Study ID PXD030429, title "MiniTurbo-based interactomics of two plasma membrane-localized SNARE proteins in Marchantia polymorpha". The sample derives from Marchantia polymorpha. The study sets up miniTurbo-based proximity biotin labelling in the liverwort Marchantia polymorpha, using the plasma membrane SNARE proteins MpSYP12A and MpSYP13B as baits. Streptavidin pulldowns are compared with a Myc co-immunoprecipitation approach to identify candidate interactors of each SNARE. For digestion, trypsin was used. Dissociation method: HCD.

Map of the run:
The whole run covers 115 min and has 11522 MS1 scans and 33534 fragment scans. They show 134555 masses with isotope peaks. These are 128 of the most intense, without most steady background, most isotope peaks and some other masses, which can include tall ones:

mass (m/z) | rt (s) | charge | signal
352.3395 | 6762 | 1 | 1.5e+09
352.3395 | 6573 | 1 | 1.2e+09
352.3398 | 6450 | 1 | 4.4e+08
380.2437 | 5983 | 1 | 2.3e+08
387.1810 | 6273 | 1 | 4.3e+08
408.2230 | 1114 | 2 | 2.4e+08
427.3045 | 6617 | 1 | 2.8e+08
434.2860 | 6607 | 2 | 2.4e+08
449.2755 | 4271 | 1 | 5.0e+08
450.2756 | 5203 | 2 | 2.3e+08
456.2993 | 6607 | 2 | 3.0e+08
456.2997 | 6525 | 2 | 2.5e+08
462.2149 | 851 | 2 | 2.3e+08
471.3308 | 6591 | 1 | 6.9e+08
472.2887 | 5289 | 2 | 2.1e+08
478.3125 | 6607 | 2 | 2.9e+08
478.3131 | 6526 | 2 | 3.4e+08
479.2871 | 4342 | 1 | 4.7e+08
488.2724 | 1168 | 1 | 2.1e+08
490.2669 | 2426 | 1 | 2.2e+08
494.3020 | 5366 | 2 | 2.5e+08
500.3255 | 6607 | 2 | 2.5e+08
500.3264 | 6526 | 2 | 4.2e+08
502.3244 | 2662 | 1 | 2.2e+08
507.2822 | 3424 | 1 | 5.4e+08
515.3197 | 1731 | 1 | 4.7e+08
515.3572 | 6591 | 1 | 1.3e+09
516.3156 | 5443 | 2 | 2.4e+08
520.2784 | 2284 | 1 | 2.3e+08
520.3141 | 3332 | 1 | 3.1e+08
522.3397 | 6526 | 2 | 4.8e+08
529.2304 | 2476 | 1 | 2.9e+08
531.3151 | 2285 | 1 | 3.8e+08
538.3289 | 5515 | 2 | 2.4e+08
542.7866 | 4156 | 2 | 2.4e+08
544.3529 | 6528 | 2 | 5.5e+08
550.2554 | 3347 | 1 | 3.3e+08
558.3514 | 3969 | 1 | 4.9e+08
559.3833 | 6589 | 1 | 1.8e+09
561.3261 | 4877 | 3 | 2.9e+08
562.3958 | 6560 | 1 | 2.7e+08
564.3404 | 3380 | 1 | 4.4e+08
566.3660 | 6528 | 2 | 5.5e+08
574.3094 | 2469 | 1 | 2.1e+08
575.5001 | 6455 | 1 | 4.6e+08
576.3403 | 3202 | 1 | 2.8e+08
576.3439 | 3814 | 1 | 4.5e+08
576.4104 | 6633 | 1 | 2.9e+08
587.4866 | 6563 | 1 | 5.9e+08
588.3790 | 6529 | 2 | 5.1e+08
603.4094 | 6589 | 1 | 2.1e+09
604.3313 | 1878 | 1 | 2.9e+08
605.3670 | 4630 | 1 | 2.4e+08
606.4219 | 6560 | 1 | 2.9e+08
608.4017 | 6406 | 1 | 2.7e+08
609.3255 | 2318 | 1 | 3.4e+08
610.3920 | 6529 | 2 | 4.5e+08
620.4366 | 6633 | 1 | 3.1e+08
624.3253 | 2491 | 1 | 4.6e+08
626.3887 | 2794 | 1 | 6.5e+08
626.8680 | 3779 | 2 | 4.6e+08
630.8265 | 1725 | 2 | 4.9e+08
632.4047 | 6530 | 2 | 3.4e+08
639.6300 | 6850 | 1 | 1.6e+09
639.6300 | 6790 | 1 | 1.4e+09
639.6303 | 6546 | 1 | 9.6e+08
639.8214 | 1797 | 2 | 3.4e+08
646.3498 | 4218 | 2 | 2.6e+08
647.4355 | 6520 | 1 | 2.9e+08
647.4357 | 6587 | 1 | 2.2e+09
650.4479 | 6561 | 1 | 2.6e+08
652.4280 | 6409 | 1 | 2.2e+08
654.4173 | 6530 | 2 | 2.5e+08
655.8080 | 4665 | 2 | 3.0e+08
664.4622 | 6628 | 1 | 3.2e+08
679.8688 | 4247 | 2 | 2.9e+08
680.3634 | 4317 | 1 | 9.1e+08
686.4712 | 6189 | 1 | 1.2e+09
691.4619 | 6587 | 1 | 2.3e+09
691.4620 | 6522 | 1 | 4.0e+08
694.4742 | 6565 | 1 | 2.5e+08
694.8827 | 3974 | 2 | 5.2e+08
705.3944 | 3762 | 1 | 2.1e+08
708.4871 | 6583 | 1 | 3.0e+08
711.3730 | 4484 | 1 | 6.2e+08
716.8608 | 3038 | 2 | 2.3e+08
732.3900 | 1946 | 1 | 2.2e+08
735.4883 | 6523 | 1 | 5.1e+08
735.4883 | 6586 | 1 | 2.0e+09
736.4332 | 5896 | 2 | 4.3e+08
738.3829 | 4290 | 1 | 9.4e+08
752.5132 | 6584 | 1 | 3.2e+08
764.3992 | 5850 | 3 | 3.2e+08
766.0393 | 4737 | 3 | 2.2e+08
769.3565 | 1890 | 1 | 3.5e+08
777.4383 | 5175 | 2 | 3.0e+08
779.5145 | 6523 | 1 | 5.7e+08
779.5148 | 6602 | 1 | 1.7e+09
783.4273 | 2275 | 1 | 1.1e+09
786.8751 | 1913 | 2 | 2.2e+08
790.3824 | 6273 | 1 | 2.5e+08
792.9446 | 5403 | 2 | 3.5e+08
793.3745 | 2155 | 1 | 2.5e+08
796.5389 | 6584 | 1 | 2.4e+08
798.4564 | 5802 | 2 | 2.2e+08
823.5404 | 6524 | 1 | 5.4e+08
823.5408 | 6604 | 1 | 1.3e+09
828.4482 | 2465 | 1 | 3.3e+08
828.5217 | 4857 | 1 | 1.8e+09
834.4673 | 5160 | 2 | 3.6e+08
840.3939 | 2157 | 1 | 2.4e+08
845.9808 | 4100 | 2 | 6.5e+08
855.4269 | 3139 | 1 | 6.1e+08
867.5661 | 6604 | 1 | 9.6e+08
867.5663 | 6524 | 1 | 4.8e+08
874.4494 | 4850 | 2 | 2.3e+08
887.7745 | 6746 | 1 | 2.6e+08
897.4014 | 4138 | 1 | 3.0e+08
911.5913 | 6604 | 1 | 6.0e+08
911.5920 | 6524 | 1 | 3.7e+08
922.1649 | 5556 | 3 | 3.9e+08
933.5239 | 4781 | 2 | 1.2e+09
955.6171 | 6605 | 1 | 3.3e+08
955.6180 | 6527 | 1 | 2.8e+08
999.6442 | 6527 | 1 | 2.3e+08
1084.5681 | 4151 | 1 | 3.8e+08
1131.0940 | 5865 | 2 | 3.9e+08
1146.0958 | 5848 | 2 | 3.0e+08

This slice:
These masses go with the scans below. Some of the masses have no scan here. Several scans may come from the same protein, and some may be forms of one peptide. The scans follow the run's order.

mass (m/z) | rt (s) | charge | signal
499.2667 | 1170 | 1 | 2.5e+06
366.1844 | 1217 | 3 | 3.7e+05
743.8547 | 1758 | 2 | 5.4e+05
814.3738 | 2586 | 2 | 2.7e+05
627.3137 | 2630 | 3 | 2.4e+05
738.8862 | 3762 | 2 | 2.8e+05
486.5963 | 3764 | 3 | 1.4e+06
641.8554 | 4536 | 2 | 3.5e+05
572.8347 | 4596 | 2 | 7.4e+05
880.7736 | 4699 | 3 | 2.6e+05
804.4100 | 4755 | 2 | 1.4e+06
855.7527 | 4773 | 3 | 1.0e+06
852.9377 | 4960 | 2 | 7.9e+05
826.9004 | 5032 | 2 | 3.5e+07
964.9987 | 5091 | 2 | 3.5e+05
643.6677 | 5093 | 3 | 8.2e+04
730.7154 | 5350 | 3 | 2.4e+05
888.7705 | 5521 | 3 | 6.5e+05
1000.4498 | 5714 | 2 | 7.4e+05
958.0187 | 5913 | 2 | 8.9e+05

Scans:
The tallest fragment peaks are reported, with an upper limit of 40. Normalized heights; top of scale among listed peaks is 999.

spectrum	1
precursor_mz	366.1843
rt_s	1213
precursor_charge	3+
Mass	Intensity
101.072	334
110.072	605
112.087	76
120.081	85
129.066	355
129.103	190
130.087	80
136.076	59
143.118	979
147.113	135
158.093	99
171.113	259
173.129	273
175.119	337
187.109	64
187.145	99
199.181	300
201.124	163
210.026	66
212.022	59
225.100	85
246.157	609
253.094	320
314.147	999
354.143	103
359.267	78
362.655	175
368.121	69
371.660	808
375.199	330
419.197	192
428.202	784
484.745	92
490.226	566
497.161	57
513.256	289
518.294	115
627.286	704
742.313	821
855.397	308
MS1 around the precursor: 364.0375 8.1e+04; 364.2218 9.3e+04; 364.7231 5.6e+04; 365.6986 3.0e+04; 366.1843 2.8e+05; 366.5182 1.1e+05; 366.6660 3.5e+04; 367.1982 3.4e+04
Peptide call: AGIIDHDEAR
Confidence in the match: 0.99
Runners-up: n/a
From: 40S ribosomal protein S15a (AXG93_209s1160, A0A176W5G8)
Fragment annotation: y5^2+ at 314.147 | int. GI-CO at 143.118 | y6 at 742.313 | y6^2+ at 371.660 | y7^2+ at 428.202 | y5 at 627.286 | y2 at 246.157 | immonium H at 110.072 | y4 at 490.226 | b2 at 129.066 | y1 at 175.119 | a2 at 101.072 | y3 at 375.199 | int. DH at 253.094 | y7 at 855.397 | y9^2+ at 513.256 | int. GI at 171.113 | y7-H2O^2+ at 419.197 | y6-H2O^2+ at 362.655 | y1-NH3 at 158.093 | y8^2+ at 484.745 | int. DH-CO at 225.100 | immonium R-NH3 at 112.087 | int. DHD at 368.121 | int. DHDE at 497.161

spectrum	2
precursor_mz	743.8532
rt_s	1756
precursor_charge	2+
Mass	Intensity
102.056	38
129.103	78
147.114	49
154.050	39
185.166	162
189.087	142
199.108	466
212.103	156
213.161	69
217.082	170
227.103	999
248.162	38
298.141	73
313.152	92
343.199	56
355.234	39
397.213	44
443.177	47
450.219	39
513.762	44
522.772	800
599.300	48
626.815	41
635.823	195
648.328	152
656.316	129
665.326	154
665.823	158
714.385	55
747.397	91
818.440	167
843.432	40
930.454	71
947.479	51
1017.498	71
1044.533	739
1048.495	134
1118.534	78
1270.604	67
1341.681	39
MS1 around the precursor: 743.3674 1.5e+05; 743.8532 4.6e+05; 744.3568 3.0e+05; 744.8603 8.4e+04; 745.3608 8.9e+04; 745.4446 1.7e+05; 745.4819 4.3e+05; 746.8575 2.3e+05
Peptide call: SEPEPEAVNTNATK
Confidence in the match: 0.99
Runners-up: n/a
From: AAA+ ATPase domain-containing protein (MARPO_0026s0136, A0A2R6XAZ3)
Fragment annotation: int. EP at 227.103 | y10^2+ at 522.772 | y10 at 1044.533 | int. EP-CO at 199.108 | y12^2+ at 635.823 | b2 at 217.082 | y8 at 818.440 | y6 at 648.328 | a2 at 189.087 | y7 at 747.397 | y1-H2O at 129.103 | int. PEA at 298.141 | y9-NH3 at 930.454 | y12 at 1270.604 | y9 at 947.479 | y1 at 147.114 | b4 at 443.177 | y10-H2O^2+ at 513.762 | y12-H2O^2+ at 626.815 | immonium E at 102.056 | y2 at 248.162

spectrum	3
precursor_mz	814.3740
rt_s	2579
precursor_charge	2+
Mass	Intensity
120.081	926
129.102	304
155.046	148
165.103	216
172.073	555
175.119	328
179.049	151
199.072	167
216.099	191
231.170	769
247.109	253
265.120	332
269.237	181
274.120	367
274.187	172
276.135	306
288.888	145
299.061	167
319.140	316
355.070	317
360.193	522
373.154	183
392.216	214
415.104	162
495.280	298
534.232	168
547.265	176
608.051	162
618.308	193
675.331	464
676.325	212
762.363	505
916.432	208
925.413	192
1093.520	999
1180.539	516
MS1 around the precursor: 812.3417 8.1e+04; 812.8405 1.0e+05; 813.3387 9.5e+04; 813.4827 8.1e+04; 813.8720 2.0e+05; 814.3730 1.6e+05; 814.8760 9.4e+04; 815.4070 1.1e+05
Peptide call: GNFQSPAYSGPETGSK selected as M+1
Confidence in the match: 0.99
Runners-up: n/a
From: AAA+ ATPase domain-containing protein (MARPO_0026s0136, A0A2R6XAZ3)
Fragment annotation: y11 at 1093.520 | immonium F at 120.081 | b2 at 172.073 | y12 at 1180.539 | y8 at 762.363 | y7 at 675.331 | b3 at 319.140 | int. FQ at 276.135 | y1-H2O at 129.102 | y4 at 392.216 | y6 at 618.308 | y9 at 925.413 | int. QS at 216.099 | y11^2+ at 547.265 | b5 at 534.232 | b2-NH3 at 155.046

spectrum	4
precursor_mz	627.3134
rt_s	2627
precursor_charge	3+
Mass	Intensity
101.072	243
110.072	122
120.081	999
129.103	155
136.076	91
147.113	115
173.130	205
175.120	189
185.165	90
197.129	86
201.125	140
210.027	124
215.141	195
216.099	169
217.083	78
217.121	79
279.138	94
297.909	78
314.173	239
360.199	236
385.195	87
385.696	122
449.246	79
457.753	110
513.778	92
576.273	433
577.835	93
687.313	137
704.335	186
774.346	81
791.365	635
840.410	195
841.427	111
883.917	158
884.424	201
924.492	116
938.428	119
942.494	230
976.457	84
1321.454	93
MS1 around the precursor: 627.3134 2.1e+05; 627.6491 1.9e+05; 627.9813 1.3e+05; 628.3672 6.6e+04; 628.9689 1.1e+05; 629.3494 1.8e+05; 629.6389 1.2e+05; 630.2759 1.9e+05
Peptide call: LSALRGENTFSQSEGQR
Confidence in the match: 0.99
Runners-up: n/a
From: Large ribosomal subunit protein uL2m (rpl2, A0A2Z6DTC4)
Fragment annotation: immonium F at 120.081 | y7 at 791.365 | y5 at 576.273 | immonium Q at 101.072 | y3 at 360.199 | b9 at 942.494 | a2 at 173.130 | y16^2+ isotope at 884.424 | y15^2+ at 840.410 | y1 at 175.120 | y6 at 704.335 | int. NT at 216.099 | y16^2+ at 883.917 | b2 at 201.125 | y6-NH3 at 687.313 | y8 at 938.428 | b9-H2O at 924.492 | y7-NH3 at 774.346 | int. SE at 217.083

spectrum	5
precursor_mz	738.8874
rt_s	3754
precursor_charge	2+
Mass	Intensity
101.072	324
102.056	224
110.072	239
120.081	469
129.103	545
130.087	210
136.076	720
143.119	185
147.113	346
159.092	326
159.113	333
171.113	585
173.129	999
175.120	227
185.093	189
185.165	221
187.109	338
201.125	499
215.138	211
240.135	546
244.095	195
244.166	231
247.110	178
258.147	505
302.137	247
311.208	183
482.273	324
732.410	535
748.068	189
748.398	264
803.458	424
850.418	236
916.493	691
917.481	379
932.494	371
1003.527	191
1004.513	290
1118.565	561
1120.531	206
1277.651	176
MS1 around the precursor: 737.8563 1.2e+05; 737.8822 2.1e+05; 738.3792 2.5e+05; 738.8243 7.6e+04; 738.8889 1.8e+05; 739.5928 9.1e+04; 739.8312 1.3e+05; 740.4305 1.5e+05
Peptide call: SIGTWESSGQVVVK
Confidence in the match: 0.90
Runners-up: n/a
From: AAA+ ATPase domain-containing protein (MARPO_0026s0136, A0A2R6XAZ3)
Fragment annotation: a2 at 173.129 | y10 at 1118.565 | b3-H2O at 240.135 | y1-H2O at 129.103 | b3 at 258.147 | b2 at 201.125 | y8 at 803.458 | y9 at 932.494 | y1 at 147.113 | immonium W at 159.092 | immonium Q at 101.072 | immonium E at 102.056 | y1-NH3 at 130.087

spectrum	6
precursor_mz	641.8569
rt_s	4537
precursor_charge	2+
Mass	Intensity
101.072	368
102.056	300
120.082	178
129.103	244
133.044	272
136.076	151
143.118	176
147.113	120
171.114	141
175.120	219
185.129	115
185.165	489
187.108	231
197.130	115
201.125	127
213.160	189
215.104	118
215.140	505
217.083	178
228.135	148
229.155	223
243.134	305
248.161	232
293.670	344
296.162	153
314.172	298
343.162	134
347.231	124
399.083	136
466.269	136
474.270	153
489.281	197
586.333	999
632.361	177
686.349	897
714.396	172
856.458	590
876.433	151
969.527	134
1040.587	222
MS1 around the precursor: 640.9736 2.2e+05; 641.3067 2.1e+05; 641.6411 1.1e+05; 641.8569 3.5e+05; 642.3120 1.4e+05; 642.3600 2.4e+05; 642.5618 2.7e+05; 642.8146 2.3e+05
Peptide call: EIALGIPDEVAR
Confidence in the match: 0.99
Runners-up: n/a
From: AAA+ ATPase domain-containing protein (MARPO_0026s0136, A0A2R6XAZ3)
Fragment annotation: y6 at 686.349 | y8 at 856.458 | a2 at 215.140 | b2 at 243.134 | a1 at 102.056 | b3 at 314.172 | y10 at 1040.587 | y1 at 175.120 | y4 at 474.270 | b3-H2O at 296.162 | b5-H2O at 466.269 | y9 at 969.527

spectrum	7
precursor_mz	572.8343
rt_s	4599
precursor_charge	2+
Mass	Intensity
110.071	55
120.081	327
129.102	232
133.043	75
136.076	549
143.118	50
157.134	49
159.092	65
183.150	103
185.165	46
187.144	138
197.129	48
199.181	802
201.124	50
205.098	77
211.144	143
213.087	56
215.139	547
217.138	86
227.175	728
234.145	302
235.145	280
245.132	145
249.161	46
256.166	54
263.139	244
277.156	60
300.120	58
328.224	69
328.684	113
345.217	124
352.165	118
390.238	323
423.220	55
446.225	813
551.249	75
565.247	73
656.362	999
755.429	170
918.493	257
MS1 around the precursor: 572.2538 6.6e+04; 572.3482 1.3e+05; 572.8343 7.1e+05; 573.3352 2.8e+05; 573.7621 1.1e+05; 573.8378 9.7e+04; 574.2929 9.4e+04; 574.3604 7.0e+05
Peptide call: LLYVPLPDSK
Confidence in the match: 0.99
Runners-up: n/a
From: AAA+ ATPase domain-containing protein (MARPO_0026s0136, A0A2R6XAZ3)
Fragment annotation: y6 at 656.362 | y4 at 446.225 | a2 at 199.181 | b2 at 227.175 | immonium Y at 136.076 | b3 at 390.238 | y2 at 234.145 | int. YV-CO at 235.145 | y8 at 918.493 | int. YV at 263.139 | y1-H2O at 129.102 | y7 at 755.429 | int. PL at 211.144 | y6^2+ at 328.684 | int. PL-CO at 183.150 | int. LY at 277.156 | int. PDS at 300.120 | int. PD at 213.087 | int. VP at 197.129 | int. LY-CO at 249.161

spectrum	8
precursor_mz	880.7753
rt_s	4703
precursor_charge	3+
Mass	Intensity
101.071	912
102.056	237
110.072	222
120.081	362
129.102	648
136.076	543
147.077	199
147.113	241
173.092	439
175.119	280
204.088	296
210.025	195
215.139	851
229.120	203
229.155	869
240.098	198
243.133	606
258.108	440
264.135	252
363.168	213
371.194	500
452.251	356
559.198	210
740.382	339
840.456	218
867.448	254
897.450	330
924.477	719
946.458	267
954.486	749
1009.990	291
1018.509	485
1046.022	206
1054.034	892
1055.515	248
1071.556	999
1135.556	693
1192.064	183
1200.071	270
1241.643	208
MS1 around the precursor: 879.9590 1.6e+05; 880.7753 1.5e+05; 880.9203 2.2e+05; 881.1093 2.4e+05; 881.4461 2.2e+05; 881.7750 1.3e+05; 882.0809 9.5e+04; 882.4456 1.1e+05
Peptide call: LEQYAQNNSISNIDNTVEYLRR
Confidence in the match: 0.90
Runners-up: n/a
From: AAA+ ATPase domain-containing protein (MARPO_0026s0136, A0A2R6XAZ3)
Fragment annotation: immonium Q at 101.071 | y18^2+ at 1054.034 | a2 at 215.139 | y16^2+ at 954.486 | y19^2+ at 1135.556 | b2 at 243.133 | immonium Y at 136.076 | b3 at 371.194 | y17^2+ at 1018.509 | int. EQ at 258.108 | y12^2+ at 740.382 | y15^2+ at 897.450 | y17-NH3^2+ at 1009.990 | y1 at 175.119 | immonium E at 102.056 | y14^2+ at 840.456 | int. QYA at 363.168 | int. ID at 229.120 | int. EQ-H2O at 240.098

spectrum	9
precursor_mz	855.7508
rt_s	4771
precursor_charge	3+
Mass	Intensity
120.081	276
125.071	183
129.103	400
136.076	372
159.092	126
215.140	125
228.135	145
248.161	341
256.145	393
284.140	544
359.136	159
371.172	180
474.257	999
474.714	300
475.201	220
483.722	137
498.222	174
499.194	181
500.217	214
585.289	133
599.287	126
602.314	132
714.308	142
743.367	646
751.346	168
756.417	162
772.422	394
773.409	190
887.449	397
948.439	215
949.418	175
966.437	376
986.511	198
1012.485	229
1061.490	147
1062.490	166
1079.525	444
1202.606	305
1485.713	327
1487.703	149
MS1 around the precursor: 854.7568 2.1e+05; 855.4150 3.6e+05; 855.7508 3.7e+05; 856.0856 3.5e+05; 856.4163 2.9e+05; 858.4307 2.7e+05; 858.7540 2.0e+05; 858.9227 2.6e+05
Peptide call: YC[Carbamidomethyl]KGEINTIPWSEVDGLQPETK selected as M+1
Confidence in the match: 0.90
Runners-up: n/a
From: methylenetetrahydrofolate reductase (NADH) (AXG93_544s1010, A0A176VGK9)
Fragment annotation: y4 at 474.257 | y13^2+ at 743.367 | int. PW at 284.140 | b9 at 1079.525 | y1-H2O at 129.103 | y8 at 887.449 | y7 at 772.422 | int. PW-CO at 256.145 | b8 at 966.437 | immonium Y at 136.076 | y2 at 248.161 | y13 at 1485.713 | b8-H2O^2+ at 474.714 | int. C[Carbamidomethyl]KGE at 475.201 | int. PWSE at 500.217 | y9 at 986.511 | int. PWS at 371.172 | b8-NH3 at 949.418 | b6 at 751.346 | b9-NH3 at 1062.490 | int. IN at 228.135 | int. PWSEVD at 714.308 | b8^2+ at 483.722 | y5-NH3 at 585.289 | y5 at 602.314 | immonium W at 159.092 | int. PWSEV at 599.287 | int. TI at 215.140

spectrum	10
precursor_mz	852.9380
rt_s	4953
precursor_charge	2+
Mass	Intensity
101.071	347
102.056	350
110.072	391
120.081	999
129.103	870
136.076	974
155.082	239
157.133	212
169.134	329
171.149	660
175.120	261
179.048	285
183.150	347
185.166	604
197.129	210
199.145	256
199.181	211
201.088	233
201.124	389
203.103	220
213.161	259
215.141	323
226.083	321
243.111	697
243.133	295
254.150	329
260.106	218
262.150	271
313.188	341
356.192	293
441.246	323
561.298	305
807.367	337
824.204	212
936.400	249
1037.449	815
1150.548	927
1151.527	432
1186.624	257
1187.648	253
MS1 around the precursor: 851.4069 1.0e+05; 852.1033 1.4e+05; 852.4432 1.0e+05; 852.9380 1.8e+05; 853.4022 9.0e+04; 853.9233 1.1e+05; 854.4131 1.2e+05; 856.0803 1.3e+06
Peptide call: VVNQLLTEMDGLESR selected as M+1
Confidence in the match: 0.99
Runners-up: n/a
From: AAA+ ATPase domain-containing protein (MARPO_0026s0136, A0A2R6XAZ3)
Fragment annotation: y10 at 1150.548 | y9 at 1037.449 | a2 at 171.149 | immonium E at 102.056 | immonium Q at 101.071 | b3 at 313.188 | y7 at 807.367 | b4 at 441.246 | y5 at 561.298 | int. NQL at 356.192 | y2 at 262.150 | y1 at 175.120 | b2 at 199.145 | y8 at 936.400

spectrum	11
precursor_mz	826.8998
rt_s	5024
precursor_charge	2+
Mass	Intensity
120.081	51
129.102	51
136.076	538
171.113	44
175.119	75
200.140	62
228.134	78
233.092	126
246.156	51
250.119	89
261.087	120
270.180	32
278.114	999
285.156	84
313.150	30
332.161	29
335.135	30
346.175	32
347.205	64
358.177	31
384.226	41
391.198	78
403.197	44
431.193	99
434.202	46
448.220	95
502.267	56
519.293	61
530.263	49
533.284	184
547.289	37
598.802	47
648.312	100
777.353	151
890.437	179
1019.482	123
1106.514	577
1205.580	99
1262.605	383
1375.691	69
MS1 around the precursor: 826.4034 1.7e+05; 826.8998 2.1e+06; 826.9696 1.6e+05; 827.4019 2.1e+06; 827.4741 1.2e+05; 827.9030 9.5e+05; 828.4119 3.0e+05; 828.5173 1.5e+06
Peptide call: YNIGVSELEDWTAR
Confidence in the match: 0.99
Runners-up: n/a
From: 40S ribosomal protein S15a (AXG93_209s1160, A0A176W5G8)
Fragment annotation: b2 at 278.114 | y9 at 1106.514 | immonium Y at 136.076 | y11 at 1262.605 | y4 at 533.284 | y7 at 890.437 | y6 at 777.353 | y8 at 1019.482 | b2-NH3 at 261.087 | y5 at 648.312 | y10 at 1205.580 | b4-NH3 at 431.193 | b4 at 448.220 | a2 at 250.119 | int. NIG at 285.156 | b3 at 391.198 | int. NI at 228.134 | y1 at 175.119 | y12 at 1375.691 | y3 at 347.205 | int. NI-CO at 200.140 | a5 at 519.293 | y2 at 246.156 | b5-NH3 at 530.263 | int. IG at 171.113 | int. NIGV at 384.226 | b5 at 547.289 | int. IGV at 270.180

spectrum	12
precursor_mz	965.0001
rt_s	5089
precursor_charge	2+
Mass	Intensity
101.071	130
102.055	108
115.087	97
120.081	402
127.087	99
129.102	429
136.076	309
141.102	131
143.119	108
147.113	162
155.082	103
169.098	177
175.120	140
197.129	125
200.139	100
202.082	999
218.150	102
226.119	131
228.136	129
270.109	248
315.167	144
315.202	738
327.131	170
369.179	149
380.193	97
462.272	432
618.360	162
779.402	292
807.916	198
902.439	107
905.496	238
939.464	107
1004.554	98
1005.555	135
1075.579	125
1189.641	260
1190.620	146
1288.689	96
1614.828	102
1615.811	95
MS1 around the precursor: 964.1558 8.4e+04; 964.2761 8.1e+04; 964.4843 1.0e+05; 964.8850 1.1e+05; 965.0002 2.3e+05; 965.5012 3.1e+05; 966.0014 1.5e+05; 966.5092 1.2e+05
Peptide call: SNIGPGDVNAVTWGVFPAK
Confidence in the match: 0.99
Runners-up: n/a
From: methylenetetrahydrofolate reductase (NADH) (AXG93_544s1010, A0A176VGK9)
Fragment annotation: b2 at 202.082 | y3 at 315.202 | y4 at 462.272 | y1-H2O at 129.102 | immonium F at 120.081 | y15^2+ at 779.402 | y11 at 1189.641 | int. PGD at 270.109 | y8 at 905.496 | y16^2+ at 807.916 | int. PA at 169.098 | int. GPGD at 327.131 | y1 at 147.113 | y6 at 618.360 | int. PGDV at 369.179 | b3 at 315.167 | int. PA-CO at 141.102 | int. NI at 228.136 | y10 at 1075.579 | int. GP at 155.082 | y2 at 218.150 | y16 at 1614.828 | y2-H2O at 200.139 | int. GP-CO at 127.087 | y9 at 1004.554 | y12 at 1288.689

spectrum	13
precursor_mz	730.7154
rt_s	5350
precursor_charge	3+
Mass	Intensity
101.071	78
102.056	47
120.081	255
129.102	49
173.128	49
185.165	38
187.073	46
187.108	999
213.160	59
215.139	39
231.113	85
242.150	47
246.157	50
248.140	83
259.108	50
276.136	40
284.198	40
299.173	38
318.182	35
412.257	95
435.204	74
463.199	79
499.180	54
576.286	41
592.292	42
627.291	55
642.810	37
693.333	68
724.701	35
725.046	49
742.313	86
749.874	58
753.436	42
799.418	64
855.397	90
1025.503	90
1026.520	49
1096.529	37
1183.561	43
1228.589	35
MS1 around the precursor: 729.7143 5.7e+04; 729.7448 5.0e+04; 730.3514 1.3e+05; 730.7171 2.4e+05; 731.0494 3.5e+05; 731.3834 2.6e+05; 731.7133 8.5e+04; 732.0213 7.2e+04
Relative to scan 1, the neutral mass is about 1093.59 Da heavier. The peaks in common include that scan's y2, y5, y6 and y7.
Peptide call: QFGFIVLTTSAGIIDHDEAR
Confidence in the match: 0.90
Runners-up: n/a
From: 40S ribosomal protein S15a (AXG93_209s1160, A0A176W5G8)
Fragment annotation: immonium F at 120.081 | y9 at 1025.503 | y7 at 855.397 | y6 at 742.313 | a2 at 248.140 | b4-NH3 at 463.199 | a1 at 101.071 | y13^2+ at 693.333 | y15^2+ at 799.418 | int. IV at 213.160 | y14^2+ at 749.874 | y5 at 627.291 | y2 at 246.157 | b2-NH3 at 259.108 | precursor-NH3^3+ at 725.046 | immonium E at 102.056 | int. AGI at 242.150 | y11 at 1183.561 | y11^2+ at 592.292 | b5-NH3 at 576.286 | b2 at 276.136 | int. GII at 284.198 | int. LT at 215.139 | int. IV-CO at 185.165 | y10 at 1096.529 | y12^2+ at 642.810 | int. GFI at 318.182 | precursor-H2O^3+ at 724.701

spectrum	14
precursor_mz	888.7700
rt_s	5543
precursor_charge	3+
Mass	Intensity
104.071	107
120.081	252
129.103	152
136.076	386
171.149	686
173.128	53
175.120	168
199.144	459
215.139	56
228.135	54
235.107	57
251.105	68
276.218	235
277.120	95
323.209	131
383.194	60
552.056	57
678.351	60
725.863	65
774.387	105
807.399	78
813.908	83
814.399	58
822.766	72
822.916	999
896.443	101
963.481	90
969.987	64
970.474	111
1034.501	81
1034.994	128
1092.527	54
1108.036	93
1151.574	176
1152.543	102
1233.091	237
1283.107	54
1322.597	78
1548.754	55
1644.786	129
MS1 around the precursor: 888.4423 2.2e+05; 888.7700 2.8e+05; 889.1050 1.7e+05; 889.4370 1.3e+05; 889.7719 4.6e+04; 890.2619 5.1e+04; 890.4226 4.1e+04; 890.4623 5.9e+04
Peptide call: VVYSFEFFPPKTEEGVENLFER selected as M+1
Confidence in the match: 0.99
Runners-up: n/a
From: methylenetetrahydrofolate reductase (NADH) (AXG93_544s1010, A0A176VGK9)
Fragment annotation: y14^2+ at 822.916 | a2 at 171.149 | b2 at 199.144 | immonium Y at 136.076 | immonium F at 120.081 | y20^2+ at 1233.091 | y19^2+ at 1151.574 | y1 at 175.120 | int. PPK at 323.209 | y17^2+ isotope at 1034.994 | y13^2+ at 774.387 | y15^2+ at 896.443 | int. FE at 277.120 | y18^2+ at 1108.036 | y8 at 963.481 | y14-H2O^2+ at 813.908 | y17^2+ at 1034.501 | y6 at 807.399 | y11 at 1322.597 | int. YS at 251.105 | y12^2+ at 725.863 | y16^2+ at 969.987 | y5 at 678.351 | y14-NH3^2+ at 814.399 | int. SF at 235.107 | int. NL at 228.135 | y9 at 1092.527

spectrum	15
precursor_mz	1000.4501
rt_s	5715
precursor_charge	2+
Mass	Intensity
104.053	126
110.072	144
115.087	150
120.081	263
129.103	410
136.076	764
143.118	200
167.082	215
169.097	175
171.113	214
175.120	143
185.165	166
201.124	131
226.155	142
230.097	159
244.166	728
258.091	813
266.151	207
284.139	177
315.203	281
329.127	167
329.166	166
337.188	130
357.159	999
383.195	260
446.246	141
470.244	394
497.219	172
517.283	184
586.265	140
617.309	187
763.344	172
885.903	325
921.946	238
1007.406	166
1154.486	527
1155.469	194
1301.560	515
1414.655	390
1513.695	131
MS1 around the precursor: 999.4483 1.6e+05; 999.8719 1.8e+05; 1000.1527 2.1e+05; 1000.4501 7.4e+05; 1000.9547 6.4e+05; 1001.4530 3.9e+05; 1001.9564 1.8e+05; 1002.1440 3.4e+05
Peptide call: ASAPC[Carbamidomethyl]VLFFDEMDAMAPK
Confidence in the match: 0.99
Runners-up: n/a
From: AAA+ ATPase domain-containing protein (MARPO_0026s0136, A0A2R6XAZ3)
Fragment annotation: int. PC[Carbamidomethyl]V at 357.159 | y2 at 244.166 | y10 at 1154.486 | y11 at 1301.560 | y1-H2O at 129.103 | int. PC[Carbamidomethyl]VL at 470.244 | y12 at 1414.655 | y15^2+ at 885.903 | y3 at 315.203 | immonium F at 120.081 | int. PC[Carbamidomethyl]VLF at 617.309 | y5 at 517.283 | y7 at 763.344 | int. APC[Carbamidomethyl] at 329.127 | y9 at 1007.406 | y2-H2O at 226.155 | y4 at 446.246 | b6 at 586.265 | y13 at 1513.695 | immonium M at 104.053

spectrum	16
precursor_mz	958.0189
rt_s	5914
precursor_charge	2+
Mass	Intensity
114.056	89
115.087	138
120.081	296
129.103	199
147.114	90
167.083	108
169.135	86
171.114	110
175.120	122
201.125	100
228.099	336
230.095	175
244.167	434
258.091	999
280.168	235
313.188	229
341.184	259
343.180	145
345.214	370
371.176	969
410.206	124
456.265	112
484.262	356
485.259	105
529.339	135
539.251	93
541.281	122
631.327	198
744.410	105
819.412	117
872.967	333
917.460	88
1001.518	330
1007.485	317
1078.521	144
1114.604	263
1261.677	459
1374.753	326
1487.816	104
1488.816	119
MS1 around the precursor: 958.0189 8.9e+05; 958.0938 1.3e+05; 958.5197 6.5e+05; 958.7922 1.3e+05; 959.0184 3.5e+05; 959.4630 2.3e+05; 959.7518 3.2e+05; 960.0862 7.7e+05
Peptide call: VAPC[Carbamidomethyl]IIFIDEIDAITPK
Confidence in the match: 0.99
Runners-up: n/a
From: AAA+ ATPase domain-containing protein (MARPO_0026s0136, A0A2R6XAZ3)
Fragment annotation: int. PC[Carbamidomethyl]I at 371.176 | y11 at 1261.677 | y2 at 244.167 | y3 at 345.214 | int. PC[Carbamidomethyl]II at 484.262 | y15^2+ at 872.967 | y9 at 1001.518 | y12 at 1374.753 | immonium F at 120.081 | y10 at 1114.604 | y1-H2O at 129.103 | int. PC[Carbamidomethyl]IIF at 631.327 | y5 at 529.339 | b5 at 541.281 | b2 at 171.114 | int. PC[Carbamidomethyl]IIFI at 744.410 | y1 at 147.114

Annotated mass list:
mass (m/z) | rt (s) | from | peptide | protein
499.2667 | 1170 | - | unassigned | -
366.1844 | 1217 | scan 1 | AGIIDHDEAR | 40S ribosomal protein S15a (A0A176W5G8)
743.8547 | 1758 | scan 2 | SEPEPEAVNTNATK | AAA+ ATPase domain-containing protein (A0A2R6XAZ3)
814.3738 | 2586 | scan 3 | GNFQSPAYSGPETGSK selected as M+1 | AAA+ ATPase domain-containing protein (A0A2R6XAZ3)
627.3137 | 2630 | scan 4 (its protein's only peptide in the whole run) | LSALRGENTFSQSEGQR | rpl2 (rests on one peptide)
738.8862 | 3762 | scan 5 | SIGTWESSGQVVVK | AAA+ ATPase domain-containing protein (A0A2R6XAZ3)
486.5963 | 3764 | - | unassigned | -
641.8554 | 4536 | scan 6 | EIALGIPDEVAR | AAA+ ATPase domain-containing protein (A0A2R6XAZ3)
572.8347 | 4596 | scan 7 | LLYVPLPDSK | AAA+ ATPase domain-containing protein (A0A2R6XAZ3)
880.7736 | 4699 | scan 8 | LEQYAQNNSISNIDNTVEYLRR | AAA+ ATPase domain-containing protein (A0A2R6XAZ3)
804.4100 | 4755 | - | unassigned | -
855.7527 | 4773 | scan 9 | YC[Carbamidomethyl]KGEINTIPWSEVDGLQPETK selected as M+1 | methylenetetrahydrofolate reductase (NADH) (A0A176VGK9)
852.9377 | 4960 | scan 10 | VVNQLLTEMDGLESR selected as M+1 | AAA+ ATPase domain-containing protein (A0A2R6XAZ3)
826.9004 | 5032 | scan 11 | YNIGVSELEDWTAR | 40S ribosomal protein S15a (A0A176W5G8)
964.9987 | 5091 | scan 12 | SNIGPGDVNAVTWGVFPAK | methylenetetrahydrofolate reductase (NADH) (A0A176VGK9)
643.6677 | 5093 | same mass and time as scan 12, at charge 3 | SNIGPGDVNAVTWGVFPAK | methylenetetrahydrofolate reductase (NADH) (A0A176VGK9)
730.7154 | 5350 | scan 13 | QFGFIVLTTSAGIIDHDEAR | 40S ribosomal protein S15a (A0A176W5G8)
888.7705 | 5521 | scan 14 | VVYSFEFFPPKTEEGVENLFER selected as M+1 | methylenetetrahydrofolate reductase (NADH) (A0A176VGK9)
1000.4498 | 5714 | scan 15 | ASAPC[Carbamidomethyl]VLFFDEMDAMAPK | AAA+ ATPase domain-containing protein (A0A2R6XAZ3)
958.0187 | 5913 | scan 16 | VAPC[Carbamidomethyl]IIFIDEIDAITPK | AAA+ ATPase domain-containing protein (A0A2R6XAZ3)

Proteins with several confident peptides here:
- Scans 1, 11 and 13: 3 peptides of 40S ribosomal protein S15a (AXG93_209s1160, A0A176W5G8). These scans cover residues 79-92 and 98-117 of its 130 residues.
- Scans 2, 3, 5, 6, 7, 8, 10, 15 and 16: 9 peptides of AAA+ ATPase domain-containing protein (MARPO_0026s0136, A0A2R6XAZ3). These scans cover residues 37-58, 385-400, 423-436, 576-592, 662-673, 939-956, 968-982, 1010-1019 and 1140-1153 of its 1155 residues.
- Scans 9, 12 and 14: 3 peptides of methylenetetrahydrofolate reductase (NADH) (AXG93_544s1010, A0A176VGK9). These scans cover residues 16-37, 401-422 and 504-522 of its 592 residues.